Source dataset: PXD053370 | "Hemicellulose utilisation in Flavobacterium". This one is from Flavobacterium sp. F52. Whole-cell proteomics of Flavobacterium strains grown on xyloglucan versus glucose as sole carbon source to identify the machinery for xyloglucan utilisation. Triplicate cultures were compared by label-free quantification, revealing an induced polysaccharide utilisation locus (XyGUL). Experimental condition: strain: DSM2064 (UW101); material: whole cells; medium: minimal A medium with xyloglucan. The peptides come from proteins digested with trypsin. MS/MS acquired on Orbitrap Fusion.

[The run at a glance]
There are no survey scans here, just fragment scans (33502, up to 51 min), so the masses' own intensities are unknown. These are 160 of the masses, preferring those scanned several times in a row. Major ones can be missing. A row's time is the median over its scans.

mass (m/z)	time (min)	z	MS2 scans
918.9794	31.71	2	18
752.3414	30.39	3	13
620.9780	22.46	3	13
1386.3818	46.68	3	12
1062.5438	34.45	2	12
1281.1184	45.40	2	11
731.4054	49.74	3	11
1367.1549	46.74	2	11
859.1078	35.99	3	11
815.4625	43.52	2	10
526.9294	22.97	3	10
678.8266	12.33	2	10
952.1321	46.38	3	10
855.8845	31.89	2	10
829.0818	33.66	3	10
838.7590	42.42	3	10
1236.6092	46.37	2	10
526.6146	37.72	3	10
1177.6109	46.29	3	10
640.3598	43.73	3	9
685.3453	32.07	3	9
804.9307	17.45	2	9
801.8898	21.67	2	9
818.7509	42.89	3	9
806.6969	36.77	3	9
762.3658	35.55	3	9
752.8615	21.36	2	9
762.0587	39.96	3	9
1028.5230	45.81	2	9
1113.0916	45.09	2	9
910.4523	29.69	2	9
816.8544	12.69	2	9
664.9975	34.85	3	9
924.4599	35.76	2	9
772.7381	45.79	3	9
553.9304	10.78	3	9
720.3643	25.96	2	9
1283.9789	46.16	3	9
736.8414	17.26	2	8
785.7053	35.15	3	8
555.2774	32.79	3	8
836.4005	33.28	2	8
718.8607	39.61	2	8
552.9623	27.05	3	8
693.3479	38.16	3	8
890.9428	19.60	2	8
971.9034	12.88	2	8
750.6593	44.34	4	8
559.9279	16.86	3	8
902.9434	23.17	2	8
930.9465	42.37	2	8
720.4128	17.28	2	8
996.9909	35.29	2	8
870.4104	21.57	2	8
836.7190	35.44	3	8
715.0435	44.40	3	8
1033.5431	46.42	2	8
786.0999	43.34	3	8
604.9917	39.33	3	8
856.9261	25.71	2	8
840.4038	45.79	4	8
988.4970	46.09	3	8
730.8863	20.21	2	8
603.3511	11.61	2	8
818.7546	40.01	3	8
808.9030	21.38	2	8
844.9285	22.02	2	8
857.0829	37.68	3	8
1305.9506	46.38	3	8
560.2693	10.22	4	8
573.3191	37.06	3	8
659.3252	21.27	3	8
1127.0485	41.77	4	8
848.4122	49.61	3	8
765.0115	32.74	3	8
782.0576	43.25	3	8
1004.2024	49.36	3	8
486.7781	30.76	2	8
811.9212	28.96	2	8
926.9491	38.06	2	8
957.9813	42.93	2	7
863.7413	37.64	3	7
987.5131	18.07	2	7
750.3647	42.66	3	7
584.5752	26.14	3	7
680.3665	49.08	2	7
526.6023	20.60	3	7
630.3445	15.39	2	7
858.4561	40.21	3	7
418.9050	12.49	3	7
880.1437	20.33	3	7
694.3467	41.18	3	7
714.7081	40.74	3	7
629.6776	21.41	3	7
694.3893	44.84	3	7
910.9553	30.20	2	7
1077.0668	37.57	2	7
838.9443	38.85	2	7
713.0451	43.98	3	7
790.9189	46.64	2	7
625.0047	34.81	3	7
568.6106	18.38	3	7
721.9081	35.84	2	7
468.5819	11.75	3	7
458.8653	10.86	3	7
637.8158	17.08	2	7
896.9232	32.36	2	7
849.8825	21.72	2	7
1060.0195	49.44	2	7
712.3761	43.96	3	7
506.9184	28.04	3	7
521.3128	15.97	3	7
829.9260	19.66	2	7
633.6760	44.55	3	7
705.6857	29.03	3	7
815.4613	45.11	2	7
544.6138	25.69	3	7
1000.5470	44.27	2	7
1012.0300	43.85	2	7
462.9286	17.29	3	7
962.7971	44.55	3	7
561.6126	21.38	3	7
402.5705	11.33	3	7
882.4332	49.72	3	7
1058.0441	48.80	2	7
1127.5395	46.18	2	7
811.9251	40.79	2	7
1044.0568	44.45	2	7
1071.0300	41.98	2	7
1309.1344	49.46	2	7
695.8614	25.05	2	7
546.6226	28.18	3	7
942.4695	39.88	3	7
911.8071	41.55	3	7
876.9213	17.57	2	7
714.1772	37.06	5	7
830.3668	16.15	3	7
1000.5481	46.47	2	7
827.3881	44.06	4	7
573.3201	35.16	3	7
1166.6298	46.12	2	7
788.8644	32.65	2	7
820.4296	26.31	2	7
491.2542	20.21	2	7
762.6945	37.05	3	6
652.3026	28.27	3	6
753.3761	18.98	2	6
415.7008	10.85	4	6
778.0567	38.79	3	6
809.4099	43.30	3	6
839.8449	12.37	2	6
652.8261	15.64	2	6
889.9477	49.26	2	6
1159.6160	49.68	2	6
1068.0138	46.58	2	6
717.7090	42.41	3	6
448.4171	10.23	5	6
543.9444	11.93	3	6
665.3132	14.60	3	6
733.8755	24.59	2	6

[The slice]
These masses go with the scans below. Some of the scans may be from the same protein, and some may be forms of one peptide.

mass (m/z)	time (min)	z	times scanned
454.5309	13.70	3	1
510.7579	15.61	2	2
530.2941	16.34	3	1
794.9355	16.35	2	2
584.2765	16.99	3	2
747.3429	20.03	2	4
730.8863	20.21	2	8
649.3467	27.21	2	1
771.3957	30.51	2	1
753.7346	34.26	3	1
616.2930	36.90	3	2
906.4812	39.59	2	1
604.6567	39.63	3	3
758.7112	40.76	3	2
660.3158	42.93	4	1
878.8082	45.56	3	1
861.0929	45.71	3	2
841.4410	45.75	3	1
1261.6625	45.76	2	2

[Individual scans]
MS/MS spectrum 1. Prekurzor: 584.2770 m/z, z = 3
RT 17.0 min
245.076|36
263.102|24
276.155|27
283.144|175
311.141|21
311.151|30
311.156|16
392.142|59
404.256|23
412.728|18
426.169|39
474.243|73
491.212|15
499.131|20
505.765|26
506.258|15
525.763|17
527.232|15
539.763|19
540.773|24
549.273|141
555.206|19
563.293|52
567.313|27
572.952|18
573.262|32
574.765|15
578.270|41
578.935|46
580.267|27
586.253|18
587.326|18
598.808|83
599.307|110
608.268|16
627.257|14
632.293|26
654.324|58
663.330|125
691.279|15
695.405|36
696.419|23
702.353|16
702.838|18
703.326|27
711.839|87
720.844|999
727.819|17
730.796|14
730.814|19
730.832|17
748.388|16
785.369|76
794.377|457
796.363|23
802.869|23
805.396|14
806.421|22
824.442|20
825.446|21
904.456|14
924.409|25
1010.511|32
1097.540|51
Fragment ions: y2 +EK = 276.155, y3 +K = 404.256, y4 +Y = 567.313, y5 +K = 695.405, y6 +E = 824.442, y6++ = 412.728, y8 +GE = 1010.511, y8++ = 505.765, y9 +S = 1097.540, y9++ = 549.273, y10++ +V = 598.808, y11++ +E = 663.330, y12++ +D = 720.844, y13++ +F = 794.377, b2 +YF = 311.141, b3 +D = 426.169, b4 +E = 555.206, b13++ = 802.869, y11-H2O++ = 654.324, y12-H2O++ = 711.839, y13-H2O++ = 785.369, a2 = 283.144, p-H2O+++ = 578.270, internal DE = 245.076, internal FD = 263.102, internal FDE = 392.142, internal FDEV = 491.212, y10++ iso1 = 599.307, y6 iso1 = 825.446
Interpretation: YFDEVSGEEKYKEK (almost certain)

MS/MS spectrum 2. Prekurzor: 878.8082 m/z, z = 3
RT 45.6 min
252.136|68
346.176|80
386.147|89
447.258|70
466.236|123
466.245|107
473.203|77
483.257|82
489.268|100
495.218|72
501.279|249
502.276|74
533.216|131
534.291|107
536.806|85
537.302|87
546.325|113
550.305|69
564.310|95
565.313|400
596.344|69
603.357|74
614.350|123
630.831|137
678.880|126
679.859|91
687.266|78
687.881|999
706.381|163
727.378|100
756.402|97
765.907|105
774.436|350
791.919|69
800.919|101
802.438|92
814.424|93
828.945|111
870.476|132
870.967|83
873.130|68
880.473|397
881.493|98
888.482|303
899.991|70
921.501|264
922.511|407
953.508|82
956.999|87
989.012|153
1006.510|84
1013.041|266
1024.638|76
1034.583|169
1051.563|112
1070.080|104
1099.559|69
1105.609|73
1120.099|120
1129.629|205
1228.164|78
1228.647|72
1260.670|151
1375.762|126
Fragment ions: y4 = 447.258, y5 +V = 546.325, y7 +DI = 774.436, y8 +F = 921.501, y9 +L = 1034.583, y10 +A = 1105.609, y13++ +PAT = 687.881, b4 = 534.291, b8 = 888.482, b9++ +L = 501.279, b10++ +A = 536.806, b11 +G = 1129.629, b11++ = 565.313, b12 +M = 1260.670, b12++ = 630.831, b16++ = 800.919, y13-H2O++ = 678.880, b8-H2O = 870.476, b14-NH3++ = 706.381, b15-H2O++ = 756.402, b16-H2O++ = 791.919, p-NH3+++ = 873.130, internal LFDI = 489.268, b10++ iso1 = 537.302
Interpretation: KYIEPGSILAGMPATALFDIVNVSK (almost certain)

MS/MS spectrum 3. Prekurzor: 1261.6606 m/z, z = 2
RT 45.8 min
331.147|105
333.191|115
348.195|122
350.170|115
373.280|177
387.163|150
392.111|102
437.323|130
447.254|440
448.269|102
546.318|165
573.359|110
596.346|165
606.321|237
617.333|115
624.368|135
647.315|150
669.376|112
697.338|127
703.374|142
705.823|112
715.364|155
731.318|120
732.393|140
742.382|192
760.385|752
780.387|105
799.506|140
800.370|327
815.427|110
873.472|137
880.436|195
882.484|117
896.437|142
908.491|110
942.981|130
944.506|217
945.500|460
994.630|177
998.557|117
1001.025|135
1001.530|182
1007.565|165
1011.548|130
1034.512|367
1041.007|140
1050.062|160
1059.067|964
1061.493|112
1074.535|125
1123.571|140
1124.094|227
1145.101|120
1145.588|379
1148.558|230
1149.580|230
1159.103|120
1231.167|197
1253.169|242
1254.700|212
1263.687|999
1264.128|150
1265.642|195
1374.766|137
Compared with scan 2, the neutral mass is about 112.10 Da lighter. The peaks in common include that scan's y4 and y5. Moved by the same mass: that scan's b12 to 1148.558 (b11 here).
Fragment ions: y4 = 447.254, y5 +V = 546.318, y13 = 1374.766, y21++ = 1059.067, y22++ +E = 1123.571, b6 = 647.315, b7 +I = 760.385, b8 +L = 873.472, b9 +A = 944.506, b10 +G = 1001.530, b11 +M(ox) = 1148.558, y21-H2O++ = 1050.062, b7-H2O = 742.382, a7 = 732.393, p-NH3++ = 1253.169
Interpretation: YIEPGSILAGM(ox)PATALFDIVNVSK (highly likely)

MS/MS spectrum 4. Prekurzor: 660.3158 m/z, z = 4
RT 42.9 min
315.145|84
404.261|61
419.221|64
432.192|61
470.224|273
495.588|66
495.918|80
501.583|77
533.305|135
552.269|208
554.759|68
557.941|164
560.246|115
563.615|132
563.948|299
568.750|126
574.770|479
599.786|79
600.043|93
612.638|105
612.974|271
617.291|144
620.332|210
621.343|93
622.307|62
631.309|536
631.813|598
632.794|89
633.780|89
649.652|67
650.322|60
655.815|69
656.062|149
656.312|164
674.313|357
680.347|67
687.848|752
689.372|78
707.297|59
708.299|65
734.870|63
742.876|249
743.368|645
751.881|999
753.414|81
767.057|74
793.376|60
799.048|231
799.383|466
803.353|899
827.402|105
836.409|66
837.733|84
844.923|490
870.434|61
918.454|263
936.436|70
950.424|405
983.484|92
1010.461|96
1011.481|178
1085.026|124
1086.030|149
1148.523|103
Fragment ions: y3 +TKR = 404.261, y4 +E = 533.305, y5 +S = 620.332, y8 +DEF = 1011.481, y9 +H = 1148.523, y9++ = 574.770, y10++ +I = 631.309, y11++ +I = 687.848, y12++ +Q = 751.881, y12+++ = 501.583, y13++ +W = 844.923, y13+++ = 563.615, y14++ +F = 918.454, y14+++ = 612.638, y17++ +FGE = 1085.026, y19+++ +PE = 799.048, b4 = 470.224, b5 +F = 617.291, b6 +G = 674.313, b7 +E = 803.353, b8 +F = 950.424, b9++ +W = 568.750, b10++ +Q = 632.794, b15++ = 936.436, y10-H2O++ = 622.307, y12-H2O++ = 742.876, y12-NH3++ = 743.368, y13-NH3++ = 836.409, b6-H2O = 656.312, b9-NH3++ = 560.246, p-H2O++++ = 655.815, p-NH3++++ = 656.062, internal WQ = 315.145, internal PEFGEF = 707.297, y10++ iso1 = 631.813, y19+++ iso1 = 799.383
Interpretation: KDPEFGEFWQIIHDEFSETKR (almost certain)

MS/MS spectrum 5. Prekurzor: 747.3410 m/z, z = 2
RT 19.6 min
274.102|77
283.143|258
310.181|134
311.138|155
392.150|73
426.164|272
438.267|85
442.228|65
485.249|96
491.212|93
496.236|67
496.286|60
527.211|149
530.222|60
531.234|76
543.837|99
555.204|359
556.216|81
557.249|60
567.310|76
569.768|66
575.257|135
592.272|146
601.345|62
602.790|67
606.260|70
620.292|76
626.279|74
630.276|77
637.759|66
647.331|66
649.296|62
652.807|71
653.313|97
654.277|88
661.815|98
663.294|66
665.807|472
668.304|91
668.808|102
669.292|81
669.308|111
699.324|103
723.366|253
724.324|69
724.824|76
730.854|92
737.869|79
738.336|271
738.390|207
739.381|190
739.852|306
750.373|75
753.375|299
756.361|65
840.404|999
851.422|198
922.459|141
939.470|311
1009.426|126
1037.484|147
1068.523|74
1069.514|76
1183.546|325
Against scan 1, the neutral mass is about 257.14 Da lighter. The peaks in common include that scan's b2, b3 and b4. Shifted by that mass, divided by the ion's charge: scan 1's y5 to 438.267 (y3 here), y6 to 567.310 (y4 here), y8 to 753.375 (y6 here), y9 to 840.404 (y7 here), y12++ to 592.272 (y10++ here).
Fragment ions: y2 +YK = 310.181, y3 +K = 438.267, y4 +E = 567.310, y6 +GE = 753.375, y7 +S = 840.404, y8 +V = 939.470, y9 +E = 1068.523, y10 +D = 1183.546, y10++ = 592.272, y11++ +F = 665.807, b2 +YF = 311.138, b3 +D = 426.164, b4 +E = 555.204, b5 +V = 654.277, y8-NH3 = 922.459, a2 = 283.143, a4 = 527.211, a5 = 626.279, p-H2O++ = 738.336, internal SGE = 274.102, internal FDEV = 491.212
Interpretation: YFDEVSGEEKYK (almost certain)

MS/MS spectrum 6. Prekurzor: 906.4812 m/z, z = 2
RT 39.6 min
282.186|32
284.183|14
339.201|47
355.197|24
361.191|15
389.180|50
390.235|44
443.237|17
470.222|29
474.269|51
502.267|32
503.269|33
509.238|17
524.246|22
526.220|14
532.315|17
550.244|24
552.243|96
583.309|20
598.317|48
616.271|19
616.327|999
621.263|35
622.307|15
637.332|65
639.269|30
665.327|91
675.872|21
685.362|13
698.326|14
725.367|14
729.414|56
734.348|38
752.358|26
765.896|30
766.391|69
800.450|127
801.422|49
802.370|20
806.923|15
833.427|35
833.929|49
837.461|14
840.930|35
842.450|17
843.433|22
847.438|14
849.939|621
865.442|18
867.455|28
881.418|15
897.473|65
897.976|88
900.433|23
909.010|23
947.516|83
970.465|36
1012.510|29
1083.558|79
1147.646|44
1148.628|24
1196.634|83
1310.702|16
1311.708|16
Fragment ions: y3 +KDK = 390.235, y5 +PE = 616.327, y6 +I = 729.414, y7 +A = 800.450, y8 +F = 947.516, y8++ = 474.269, y10 +SL = 1147.646, y11 +Y = 1310.702, y13++ +GY = 765.896, y14++ +A = 801.422, y15++ +P = 849.939, b3 +IPA = 282.186, b4 +G = 339.201, b5 +Y = 502.267, b6 +Y = 665.327, b7 +S = 752.358, b8 +L = 865.442, b9 +F = 1012.510, b10 +A = 1083.558, b11 +I = 1196.634, b15++ = 833.427, y5-H2O = 598.317, y15-H2O++ = 840.930, b7-H2O = 734.348, b8-H2O = 847.438, a6 = 637.332, p-H2O++ = 897.473, p-NH3++ = 897.976, internal PEK = 355.197, internal PAGY = 389.180, internal PEKD = 470.222, internal PAGYY = 552.243, b15++ iso1 = 833.929, y11 iso1 = 1311.708
Interpretation: IPAGYYSLFAIPEKDK (almost certain)

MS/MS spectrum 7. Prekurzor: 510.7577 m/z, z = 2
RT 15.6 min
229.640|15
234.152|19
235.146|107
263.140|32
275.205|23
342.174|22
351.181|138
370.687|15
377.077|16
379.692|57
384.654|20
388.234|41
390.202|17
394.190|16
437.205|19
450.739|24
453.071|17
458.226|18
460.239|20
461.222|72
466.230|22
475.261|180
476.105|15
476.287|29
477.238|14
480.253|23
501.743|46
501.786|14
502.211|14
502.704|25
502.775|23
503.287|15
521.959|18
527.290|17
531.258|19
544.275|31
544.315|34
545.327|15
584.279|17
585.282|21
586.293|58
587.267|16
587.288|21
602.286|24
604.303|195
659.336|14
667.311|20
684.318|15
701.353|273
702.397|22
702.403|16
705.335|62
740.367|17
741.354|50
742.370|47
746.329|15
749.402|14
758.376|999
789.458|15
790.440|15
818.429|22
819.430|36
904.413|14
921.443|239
Fragment ions: y3 +VNR = 388.234, y4 +S = 475.261, y5 +E = 604.303, y6 +P = 701.353, y6++ = 351.181, y7 +G = 758.376, y7++ = 379.692, y8 +Y = 921.443, y8++ = 461.222, b2 +VY = 263.140, y5-H2O = 586.293, y6-H2O++ = 342.174, y7-H2O = 740.367, y7-NH3 = 741.354, y7-H2O++ = 370.687, y8-NH3 = 904.413, a2 = 235.146
Interpretation: VYGPESVNR (almost certain)

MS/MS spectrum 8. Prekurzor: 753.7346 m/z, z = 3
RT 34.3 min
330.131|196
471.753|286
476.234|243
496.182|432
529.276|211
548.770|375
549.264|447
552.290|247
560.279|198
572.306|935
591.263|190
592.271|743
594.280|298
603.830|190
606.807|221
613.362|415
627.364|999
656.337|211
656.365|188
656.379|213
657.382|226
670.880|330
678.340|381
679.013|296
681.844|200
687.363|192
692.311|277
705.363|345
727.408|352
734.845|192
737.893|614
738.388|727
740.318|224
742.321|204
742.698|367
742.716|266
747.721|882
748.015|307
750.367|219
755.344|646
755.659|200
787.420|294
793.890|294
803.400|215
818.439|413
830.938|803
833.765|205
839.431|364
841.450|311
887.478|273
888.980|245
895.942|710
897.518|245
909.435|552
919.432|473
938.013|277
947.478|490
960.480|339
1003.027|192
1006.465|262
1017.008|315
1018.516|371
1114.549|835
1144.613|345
Fragment ions: y4 = 476.234, y5 +D = 591.263, y6 +T = 692.311, y8 +NL = 919.432, y9 +S = 1006.465, y10++ +I = 560.279, y12++ +DK = 681.844, y13++ +I = 738.388, y15++ +WE = 895.942, y17++ +NK = 1017.008, y17+++ = 678.340, b7 = 897.518, b10++ +DKI = 627.364, b11++ +S = 670.880, y14-H2O++ = 793.890, p-H2O+++ = 747.721, internal EAE = 330.131
Interpretation: LINKWEIDKISNLTDEAEK (almost certain)

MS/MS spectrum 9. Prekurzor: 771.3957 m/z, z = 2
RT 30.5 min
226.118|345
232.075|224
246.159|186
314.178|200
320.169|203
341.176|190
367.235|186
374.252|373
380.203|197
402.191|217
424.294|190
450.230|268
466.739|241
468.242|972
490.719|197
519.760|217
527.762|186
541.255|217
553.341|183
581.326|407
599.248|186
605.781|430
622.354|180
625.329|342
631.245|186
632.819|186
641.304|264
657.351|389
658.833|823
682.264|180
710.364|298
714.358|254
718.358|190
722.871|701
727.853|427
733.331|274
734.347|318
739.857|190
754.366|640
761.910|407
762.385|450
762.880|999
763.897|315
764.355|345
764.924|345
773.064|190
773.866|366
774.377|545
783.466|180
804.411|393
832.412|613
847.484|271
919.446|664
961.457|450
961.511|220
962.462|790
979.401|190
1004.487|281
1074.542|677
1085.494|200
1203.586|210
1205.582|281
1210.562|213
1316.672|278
Fragment ions: y2 +AR = 246.159, y3 +K = 374.252, y7 = 832.412, y8 +E = 961.457, y9 +L = 1074.542, y10 +E = 1203.586, y11 +L = 1316.672, y11++ = 658.833, y12++ +Q = 722.871, b2 +PQ = 226.118, b4 +LE = 468.242, b5 +L = 581.326, b6 +E = 710.364, y12-NH3++ = 714.358, b4-H2O = 450.230, p-H2O++ = 762.385, p-NH3++ = 762.880
Interpretation: PQLELEVDEDKAR (almost certain)

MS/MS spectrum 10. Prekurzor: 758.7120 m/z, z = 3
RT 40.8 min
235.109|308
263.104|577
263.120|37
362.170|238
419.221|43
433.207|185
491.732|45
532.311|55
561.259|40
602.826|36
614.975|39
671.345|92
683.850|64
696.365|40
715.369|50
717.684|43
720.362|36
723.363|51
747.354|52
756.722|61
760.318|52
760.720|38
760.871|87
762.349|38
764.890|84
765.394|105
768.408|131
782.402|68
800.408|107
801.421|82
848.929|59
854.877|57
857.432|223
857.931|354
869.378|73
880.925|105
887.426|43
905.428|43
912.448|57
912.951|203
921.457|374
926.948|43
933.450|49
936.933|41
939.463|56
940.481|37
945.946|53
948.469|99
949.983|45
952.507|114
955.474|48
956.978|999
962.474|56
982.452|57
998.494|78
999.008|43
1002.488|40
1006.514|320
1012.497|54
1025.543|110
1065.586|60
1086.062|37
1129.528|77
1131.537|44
Fragment ions: y4 = 419.221, y5 +L = 532.311, y7 +SY = 782.402, y9 +GL = 952.507, y10 +L = 1065.586, y13++ +YYH = 764.890, y14++ +A = 800.408, y15++ +N = 857.432, y16++ +Q = 921.457, y17++ +A = 956.978, y18++ +V = 1006.514, y18+++ = 671.345, y19+++ +F = 720.362, b2 +DF = 263.104, b3 +V = 362.170, b4 +A = 433.207, b5 +Q = 561.259, y15-NH3++ = 848.929, y16-H2O++ = 912.448, y16-NH3++ = 912.951, y17-NH3++ = 948.469, a2 = 235.109, y13++ iso1 = 765.394, y15++ iso1 = 857.931
Interpretation: DFVAQNAYYHLGLSYLNTGK (almost certain)

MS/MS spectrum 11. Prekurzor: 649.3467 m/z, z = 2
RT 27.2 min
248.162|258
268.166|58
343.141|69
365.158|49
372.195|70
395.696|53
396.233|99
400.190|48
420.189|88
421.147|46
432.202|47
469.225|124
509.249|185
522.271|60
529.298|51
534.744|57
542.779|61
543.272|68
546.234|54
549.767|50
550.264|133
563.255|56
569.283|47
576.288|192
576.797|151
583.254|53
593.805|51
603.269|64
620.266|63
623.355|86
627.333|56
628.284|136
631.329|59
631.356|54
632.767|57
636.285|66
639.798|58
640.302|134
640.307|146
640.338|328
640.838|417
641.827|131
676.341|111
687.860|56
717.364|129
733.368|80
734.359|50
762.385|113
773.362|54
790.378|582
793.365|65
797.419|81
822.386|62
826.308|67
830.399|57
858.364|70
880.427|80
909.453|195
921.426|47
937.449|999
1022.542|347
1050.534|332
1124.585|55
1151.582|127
Fragment ions: y2 +TK = 248.162, b3 +RNE = 400.190, b4 +Y = 563.255, b5 +L = 676.341, b6 +G = 733.368, b7 +G = 790.378, b7++ = 395.696, b8 +F = 937.449, b8++ = 469.225, b9 +I = 1050.534, b10 +T = 1151.582, b10++ = 576.288, b4-NH3 = 546.234, b7-NH3 = 773.362, a3 = 372.195, a7 = 762.385, a8 = 909.453, a9 = 1022.542, p-H2O++ = 640.338, p-NH3++ = 640.838
Interpretation: RNEYLGGFITK (almost certain)

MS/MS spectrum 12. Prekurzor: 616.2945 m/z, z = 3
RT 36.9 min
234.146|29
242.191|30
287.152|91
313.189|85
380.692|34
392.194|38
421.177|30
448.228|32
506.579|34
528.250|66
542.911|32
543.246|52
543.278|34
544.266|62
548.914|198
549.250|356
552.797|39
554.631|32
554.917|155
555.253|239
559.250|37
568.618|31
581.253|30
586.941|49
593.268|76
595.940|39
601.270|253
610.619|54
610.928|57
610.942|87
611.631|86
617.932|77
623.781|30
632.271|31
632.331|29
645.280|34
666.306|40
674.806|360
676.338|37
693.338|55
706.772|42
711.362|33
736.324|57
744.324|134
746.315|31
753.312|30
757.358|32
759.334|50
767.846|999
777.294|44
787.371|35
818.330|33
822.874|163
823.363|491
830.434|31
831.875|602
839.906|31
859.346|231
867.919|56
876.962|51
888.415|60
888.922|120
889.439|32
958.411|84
Fragment ions: y2 +SK = 234.146, y4 +YM = 528.250, y6 +ES = 744.324, y7 +D = 859.346, y8 +V = 958.411, y10++ +DK = 601.270, y11++ +F = 674.806, y12++ +W = 767.846, y13++ +Q = 831.875, y13+++ = 554.917, y14++ +L = 888.415, b3 +ALQ = 313.189, y7-H2O++ = 421.177, y11-NH3++ = 666.306, y12-NH3++ = 759.334, y13-H2O++ = 822.874, y13-NH3++ = 823.363, b9-H2O++ = 543.278, p-NH3+++ = 610.619, y13+++ iso1 = 555.253, y14++ iso1 = 888.922
Interpretation: ALQWFDKVDESYMSK (almost certain)

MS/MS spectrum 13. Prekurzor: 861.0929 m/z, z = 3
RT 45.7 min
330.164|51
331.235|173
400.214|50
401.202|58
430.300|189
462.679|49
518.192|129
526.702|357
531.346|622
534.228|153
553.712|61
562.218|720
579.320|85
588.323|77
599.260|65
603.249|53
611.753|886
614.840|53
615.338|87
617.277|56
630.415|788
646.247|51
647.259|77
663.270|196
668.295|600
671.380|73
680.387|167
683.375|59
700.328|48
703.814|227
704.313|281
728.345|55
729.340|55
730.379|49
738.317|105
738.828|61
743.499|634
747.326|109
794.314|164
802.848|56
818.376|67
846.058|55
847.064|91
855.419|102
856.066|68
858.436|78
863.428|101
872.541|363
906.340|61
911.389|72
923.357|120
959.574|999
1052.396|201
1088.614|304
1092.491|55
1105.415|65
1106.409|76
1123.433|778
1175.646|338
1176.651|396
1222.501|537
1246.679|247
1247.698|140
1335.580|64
Fragment ions: y3 +ALK = 331.235, y4 +V = 430.300, y5 +T = 531.346, y6 +V = 630.415, y7 +L = 743.499, y8 +E = 872.541, y9 +S = 959.574, y10 +E = 1088.614, y11 +S = 1175.646, y11++ = 588.323, y12 +A = 1246.679, y13++ +L = 680.387, b5 = 534.228, b6 +E = 663.270, b7 +M = 794.314, b8 +E = 923.357, b9 +E = 1052.396, b10 +A = 1123.433, b11 +V = 1222.501, b12 +L = 1335.580, y11-H2O++ = 579.320, y12-H2O++ = 614.840, y12-NH3++ = 615.338, y13-H2O++ = 671.380, b6-NH3 = 646.247, b10-H2O = 1105.415, b10-NH3 = 1106.409, p-NH3+++ = 855.419, internal SEL = 330.164, internal LASE = 401.202, internal QEME = 518.192, y11 iso1 = 1176.651
Interpretation: FGSNQEMEEAVLASESELVTVALK (almost certain)

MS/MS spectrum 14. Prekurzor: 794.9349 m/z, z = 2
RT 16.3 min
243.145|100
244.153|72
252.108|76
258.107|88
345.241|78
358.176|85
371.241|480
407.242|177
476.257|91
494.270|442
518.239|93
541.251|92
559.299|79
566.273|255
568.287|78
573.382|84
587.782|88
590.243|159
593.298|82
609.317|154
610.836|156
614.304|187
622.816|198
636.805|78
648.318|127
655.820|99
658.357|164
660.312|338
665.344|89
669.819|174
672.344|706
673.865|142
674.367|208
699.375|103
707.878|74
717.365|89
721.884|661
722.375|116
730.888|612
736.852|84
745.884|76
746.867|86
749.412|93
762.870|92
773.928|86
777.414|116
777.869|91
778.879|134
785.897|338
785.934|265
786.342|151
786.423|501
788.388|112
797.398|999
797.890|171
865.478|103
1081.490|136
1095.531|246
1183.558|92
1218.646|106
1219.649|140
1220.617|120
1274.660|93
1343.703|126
Fragment ions: y10 = 1218.646, y11++ +K = 673.865, y12++ +N = 730.888, b2 +KN = 243.145, b3 +K = 371.241, b9++ = 566.273, b10++ +I = 622.816, b11 +V = 1343.703, b11++ = 672.344, b12++ +V = 721.884, y11-NH3++ = 665.344, y12-NH3++ = 722.375, b10-NH3++ = 614.304, p-H2O++ = 785.934, p-NH3++ = 786.423, y11++ iso1 = 674.367, y10 iso1 = 1219.649
Interpretation: KNKPEQYENIVVK (almost certain)

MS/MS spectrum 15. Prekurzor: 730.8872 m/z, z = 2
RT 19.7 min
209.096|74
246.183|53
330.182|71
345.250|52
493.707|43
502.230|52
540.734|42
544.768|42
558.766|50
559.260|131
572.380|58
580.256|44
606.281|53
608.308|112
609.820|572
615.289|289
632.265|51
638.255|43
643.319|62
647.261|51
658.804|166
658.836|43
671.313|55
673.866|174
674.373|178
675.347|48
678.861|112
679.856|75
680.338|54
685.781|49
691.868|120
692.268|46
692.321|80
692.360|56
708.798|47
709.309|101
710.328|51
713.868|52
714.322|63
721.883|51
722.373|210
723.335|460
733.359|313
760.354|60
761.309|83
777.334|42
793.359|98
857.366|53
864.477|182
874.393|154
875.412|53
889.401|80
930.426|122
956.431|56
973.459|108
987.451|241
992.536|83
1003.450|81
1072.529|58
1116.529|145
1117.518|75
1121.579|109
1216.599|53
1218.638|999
Against scan 14, this peptide measures about 128.10 Da lighter. Shared peaks include that scan's y10 and y11++. Moved by the same mass, divided by the ion's charge: that scan's b9++ to 502.230 (b8++ here), b10++ to 558.766 (b9++ here), b11++ to 608.308 (b10++ here).
Fragment ions: y2 +VK = 246.183, y3 +V = 345.250, y5 +NI = 572.380, y7 +YE = 864.477, y8 +Q = 992.536, y9 +E = 1121.579, y10 +P = 1218.638, y10++ = 609.820, y11++ +K = 673.866, b6 = 760.354, b7 +E = 889.401, b8 +N = 1003.450, b8++ = 502.230, b9 +I = 1116.529, b9++ = 558.766, b10++ +V = 608.308, b8-NH3++ = 493.707, p-H2O++ = 721.883, p-NH3++ = 722.373, internal PEQYE = 647.261, internal PEQYEN = 761.309, y11++ iso1 = 674.373
Interpretation: NKPEQYENIVVK (almost certain)

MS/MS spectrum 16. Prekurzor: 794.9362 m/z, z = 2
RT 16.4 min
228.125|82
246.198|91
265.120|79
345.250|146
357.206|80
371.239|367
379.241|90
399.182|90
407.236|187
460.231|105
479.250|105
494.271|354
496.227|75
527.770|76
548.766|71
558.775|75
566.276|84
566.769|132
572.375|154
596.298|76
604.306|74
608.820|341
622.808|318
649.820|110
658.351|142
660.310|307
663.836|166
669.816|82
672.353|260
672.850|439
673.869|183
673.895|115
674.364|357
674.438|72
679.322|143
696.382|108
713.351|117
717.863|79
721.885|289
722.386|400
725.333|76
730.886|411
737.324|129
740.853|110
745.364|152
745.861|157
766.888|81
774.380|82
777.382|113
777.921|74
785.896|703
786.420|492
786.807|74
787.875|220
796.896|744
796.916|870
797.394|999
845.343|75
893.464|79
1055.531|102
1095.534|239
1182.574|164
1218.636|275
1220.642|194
The same precursor as scan 14 and at about the same time. Recurring here: scan 14's b3, b9++, b10++, b11++, b12++, y10, y11++ and y12++.
Fragment ions: y3 +VVK = 345.250, y5 +NI = 572.375, y10 = 1218.636, y11++ +K = 673.869, y12++ +N = 730.886, b3 +KNK = 371.239, b9++ = 566.276, b10++ +I = 622.808, b11++ +V = 672.353, b12++ +V = 721.885, y12-NH3++ = 722.386, b11-NH3++ = 663.836, p-NH3++ = 786.420
Interpretation: KNKPEQYENIVVK (almost certain)

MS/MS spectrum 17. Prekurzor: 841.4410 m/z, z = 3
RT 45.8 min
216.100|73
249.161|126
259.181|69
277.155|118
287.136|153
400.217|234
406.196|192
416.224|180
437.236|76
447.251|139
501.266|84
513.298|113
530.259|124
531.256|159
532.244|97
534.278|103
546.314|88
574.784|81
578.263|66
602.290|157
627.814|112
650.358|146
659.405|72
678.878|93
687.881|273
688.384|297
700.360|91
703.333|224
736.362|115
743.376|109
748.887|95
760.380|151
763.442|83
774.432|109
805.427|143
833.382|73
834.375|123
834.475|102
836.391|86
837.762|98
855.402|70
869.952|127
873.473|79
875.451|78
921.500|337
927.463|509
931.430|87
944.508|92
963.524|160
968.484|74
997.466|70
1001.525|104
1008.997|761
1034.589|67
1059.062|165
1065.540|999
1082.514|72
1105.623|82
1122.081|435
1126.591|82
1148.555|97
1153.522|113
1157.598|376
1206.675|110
Same neutral mass as scan 3, at another charge and at about the same time. Recurring here: scan 3's b7, b8, b9, b10, b11, y4, y5 and y21++.
Fragment ions: y4 = 447.251, y5 +V = 546.314, y6 +I = 659.405, y7 +D = 774.432, y8 +F = 921.500, y9 +L = 1034.589, y10 +A = 1105.623, y11 +T = 1206.675, y13++ +PA = 687.881, y21++ = 1059.062, b2 +YI = 277.155, b3 +E = 406.196, b7 = 760.380, b8 +L = 873.473, b9 +A = 944.508, b10 +G = 1001.525, b11 +M(ox) = 1148.555, y13-H2O++ = 678.878, a2 = 249.161, internal VNVS = 400.217, y13++ iso1 = 688.384
Interpretation: YIEPGSILAGM(ox)PATALFDIVNVSK (almost certain)
Probably co-isolated: VIHDNFEIVEGLMTTVHATTSTQMTADGPSR, 4+, precursor 840.40. Ions: y4 = 416.224, y6 = 602.290, y7 = 703.333, y8 = 834.375, b8 = 968.484

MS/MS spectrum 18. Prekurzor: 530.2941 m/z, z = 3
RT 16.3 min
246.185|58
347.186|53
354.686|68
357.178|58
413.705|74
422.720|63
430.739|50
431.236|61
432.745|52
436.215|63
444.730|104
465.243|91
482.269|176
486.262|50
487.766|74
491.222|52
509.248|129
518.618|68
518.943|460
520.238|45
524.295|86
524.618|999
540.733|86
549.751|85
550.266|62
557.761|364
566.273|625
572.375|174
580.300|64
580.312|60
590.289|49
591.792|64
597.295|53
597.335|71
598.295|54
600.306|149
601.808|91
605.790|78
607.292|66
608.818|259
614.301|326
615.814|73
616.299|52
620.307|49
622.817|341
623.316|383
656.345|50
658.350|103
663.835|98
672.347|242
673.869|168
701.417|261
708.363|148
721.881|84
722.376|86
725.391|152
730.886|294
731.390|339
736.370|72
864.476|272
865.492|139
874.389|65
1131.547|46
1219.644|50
Same neutral mass as scan 16, in a different charge state and at about the same time. The peaks in common include scan 16's b9++, b10++, b11++, b12++, y5, y11++ and y12++.
Fragment ions: y2 +VK = 246.185, y5 +NIV = 572.375, y6 +E = 701.417, y7 +Y = 864.476, y7++ = 432.745, y11++ = 673.869, y12++ +N = 730.886, b5 = 597.335, b6 +Q = 725.391, b7++ +Y = 444.730, b8++ +E = 509.248, b9 +N = 1131.547, b9++ = 566.273, b10++ +I = 622.817, b11++ +V = 672.347, b12++ +V = 721.881, y8-H2O++ = 487.766, y12-NH3++ = 722.376, b5-NH3 = 580.312, b6-NH3 = 708.363, b6-NH3++ = 354.686, b7-NH3++ = 436.215, b9-NH3++ = 557.761, b10-NH3++ = 614.301, b11-NH3++ = 663.835, p-H2O+++ = 524.295, p-NH3+++ = 524.618, internal ENI = 357.178, internal YENI = 520.238, b10++ iso1 = 623.316, y12++ iso1 = 731.390
Interpretation: KNKPEQYENIVVK (almost certain)

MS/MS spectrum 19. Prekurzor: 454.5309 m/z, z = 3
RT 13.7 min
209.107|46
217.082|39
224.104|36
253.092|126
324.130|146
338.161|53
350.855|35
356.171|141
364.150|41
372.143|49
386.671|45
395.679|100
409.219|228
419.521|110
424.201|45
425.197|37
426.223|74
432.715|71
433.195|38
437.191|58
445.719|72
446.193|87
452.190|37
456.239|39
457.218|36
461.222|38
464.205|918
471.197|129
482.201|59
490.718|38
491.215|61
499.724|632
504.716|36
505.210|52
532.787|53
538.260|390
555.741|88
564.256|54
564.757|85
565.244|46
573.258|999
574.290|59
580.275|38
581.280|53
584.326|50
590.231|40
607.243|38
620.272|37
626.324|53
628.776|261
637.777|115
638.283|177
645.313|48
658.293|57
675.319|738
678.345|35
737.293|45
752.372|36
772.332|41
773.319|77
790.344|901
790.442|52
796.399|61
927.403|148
Fragment ions: y3 +SFR = 409.219, y4 +E = 538.260, y5 +H = 675.319, y5++ = 338.161, y6 +D = 790.344, y6++ = 395.679, y7 +H = 927.403, y7++ = 464.205, y8++ +A = 499.724, y9++ +F = 573.258, y10++ +E = 637.777, b2 +SE = 217.082, b3 +F = 364.150, y5-NH3 = 658.293, y6-H2O = 772.332, y6-NH3 = 773.319, y6-H2O++ = 386.671, y8-H2O++ = 490.718, y8-NH3++ = 491.215, y9-H2O++ = 564.256, y10-H2O++ = 628.776, internal HD = 253.092, internal AHD = 324.130, internal FAH = 356.171, internal FAHD = 471.197, y10++ iso1 = 638.283
Interpretation: SEFAHDHESFR (almost certain)

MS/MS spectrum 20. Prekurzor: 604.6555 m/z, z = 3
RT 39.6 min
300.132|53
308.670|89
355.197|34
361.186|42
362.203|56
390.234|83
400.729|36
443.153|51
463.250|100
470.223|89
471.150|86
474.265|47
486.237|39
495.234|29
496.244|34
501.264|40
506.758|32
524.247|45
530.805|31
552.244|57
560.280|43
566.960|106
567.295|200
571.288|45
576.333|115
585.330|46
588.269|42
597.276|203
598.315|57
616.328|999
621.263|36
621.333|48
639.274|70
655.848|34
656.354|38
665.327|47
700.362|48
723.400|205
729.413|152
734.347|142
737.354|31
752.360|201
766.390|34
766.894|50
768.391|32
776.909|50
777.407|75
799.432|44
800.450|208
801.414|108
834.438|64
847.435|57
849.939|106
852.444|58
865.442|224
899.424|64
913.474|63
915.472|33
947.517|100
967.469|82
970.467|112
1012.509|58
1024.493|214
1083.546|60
Same neutral mass as scan 6, in a different charge state and at about the same time. The peaks in common include scan 6's y3, y5, y6, y7, y8, y8++, y14++ and y15++.
Fragment ions: y3 +KDK = 390.234, y5 +PE = 616.328, y5++ = 308.670, y6 +I = 729.413, y7 +A = 800.450, y7++ = 400.729, y8 +F = 947.517, y8++ = 474.265, y9++ +L = 530.805, y11++ +YS = 655.848, y14++ +AGY = 801.414, y15++ +P = 849.939, y15+++ = 566.960, b6 = 665.327, b7 +S = 752.360, b8 +L = 865.442, b9 +F = 1012.509, b10 +A = 1083.546, y4-H2O = 501.264, y5-H2O = 598.315, b7-H2O = 734.347, b8-H2O = 847.435, internal PEK = 355.197, internal PEKD = 470.223, internal PAGYY = 552.244, internal PAGYYS = 639.274, y15+++ iso1 = 567.295, y11++ iso1 = 656.354
Interpretation: IPAGYYSLFAIPEKDK (almost certain)
Probably co-isolated: FLNNALNLNVDFYKK, 3+, precursor 604.99. Ions: b5 = 560.280, y5 = 700.362, y6 = 799.432, y7 = 913.474

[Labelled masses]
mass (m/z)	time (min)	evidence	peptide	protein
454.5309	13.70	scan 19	SEFAHDHESFR	-
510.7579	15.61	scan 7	VYGPESVNR	Transporter, hydrophobe/amphiphile efflux-1 (HAE1) family (A0A444VXF5)
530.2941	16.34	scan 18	KNKPEQYENIVVK	Transporter, hydrophobe/amphiphile efflux-1 (HAE1) family (A0A444VXF5)
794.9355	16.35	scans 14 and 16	KNKPEQYENIVVK	Transporter, hydrophobe/amphiphile efflux-1 (HAE1) family (A0A444VXF5)
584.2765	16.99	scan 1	YFDEVSGEEKYKEK	Tetratricopeptide repeat-containing protein (A0ABY0LKE0)
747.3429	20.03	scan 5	YFDEVSGEEKYK	Tetratricopeptide repeat-containing protein (A0ABY0LKE0)
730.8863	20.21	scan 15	NKPEQYENIVVK	Transporter, hydrophobe/amphiphile efflux-1 (HAE1) family (A0A444VXF5)
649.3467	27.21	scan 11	RNEYLGGFITK	-
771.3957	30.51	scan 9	PQLELEVDEDKAR	Transporter, hydrophobe/amphiphile efflux-1 (HAE1) family (A0A444VXF5)
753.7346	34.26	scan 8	LINKWEIDKISNLTDEAEK	-
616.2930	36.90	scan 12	ALQWFDKVDESYMSK	Tetratricopeptide repeat-containing protein (A0ABY0LKE0)
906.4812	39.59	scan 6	IPAGYYSLFAIPEKDK	-
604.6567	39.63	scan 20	IPAGYYSLFAIPEKDK	-
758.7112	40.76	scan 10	DFVAQNAYYHLGLSYLNTGK	Tetratricopeptide repeat-containing protein (A0ABY0LKE0)
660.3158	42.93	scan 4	KDPEFGEFWQIIHDEFSETKR	-
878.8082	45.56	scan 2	KYIEPGSILAGMPATALFDIVNVSK	Multidrug resistance protein MexA (A0A1G5BFU9)
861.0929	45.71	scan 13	FGSNQEMEEAVLASESELVTVALK	-
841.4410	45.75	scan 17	YIEPGSILAGM(ox)PATALFDIVNVSK	Multidrug resistance protein MexA (A0A1G5BFU9)
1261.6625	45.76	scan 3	YIEPGSILAGM(ox)PATALFDIVNVSK	Multidrug resistance protein MexA (A0A1G5BFU9)

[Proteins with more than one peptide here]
- Scans 1, 5, 10 and 12: 4 peptides of Tetratricopeptide repeat-containing protein (SAMN02927916_1664, A0ABY0LKE0, Flavobacterium anhuiense). These scans cover residues 122-136, 196-209 and 310-329 of its 1004 residues.
- Scans 2, 3 and 17: 2 peptides of Multidrug resistance protein MexA (mexA_1, A0A1G5BFU9, Flavobacterium anhuiense). These scans cover residues 178-202 of its 355 residues.
- Scans 7, 9, 14, 15, 16 and 18: 4 peptides of Transporter, hydrophobe/amphiphile efflux-1 (HAE1) family (NU08_2590, A0A444VXF5, Flavobacterium anhuiense). These scans cover residues 239-251, 727-739 and 812-820 of its 1051 residues.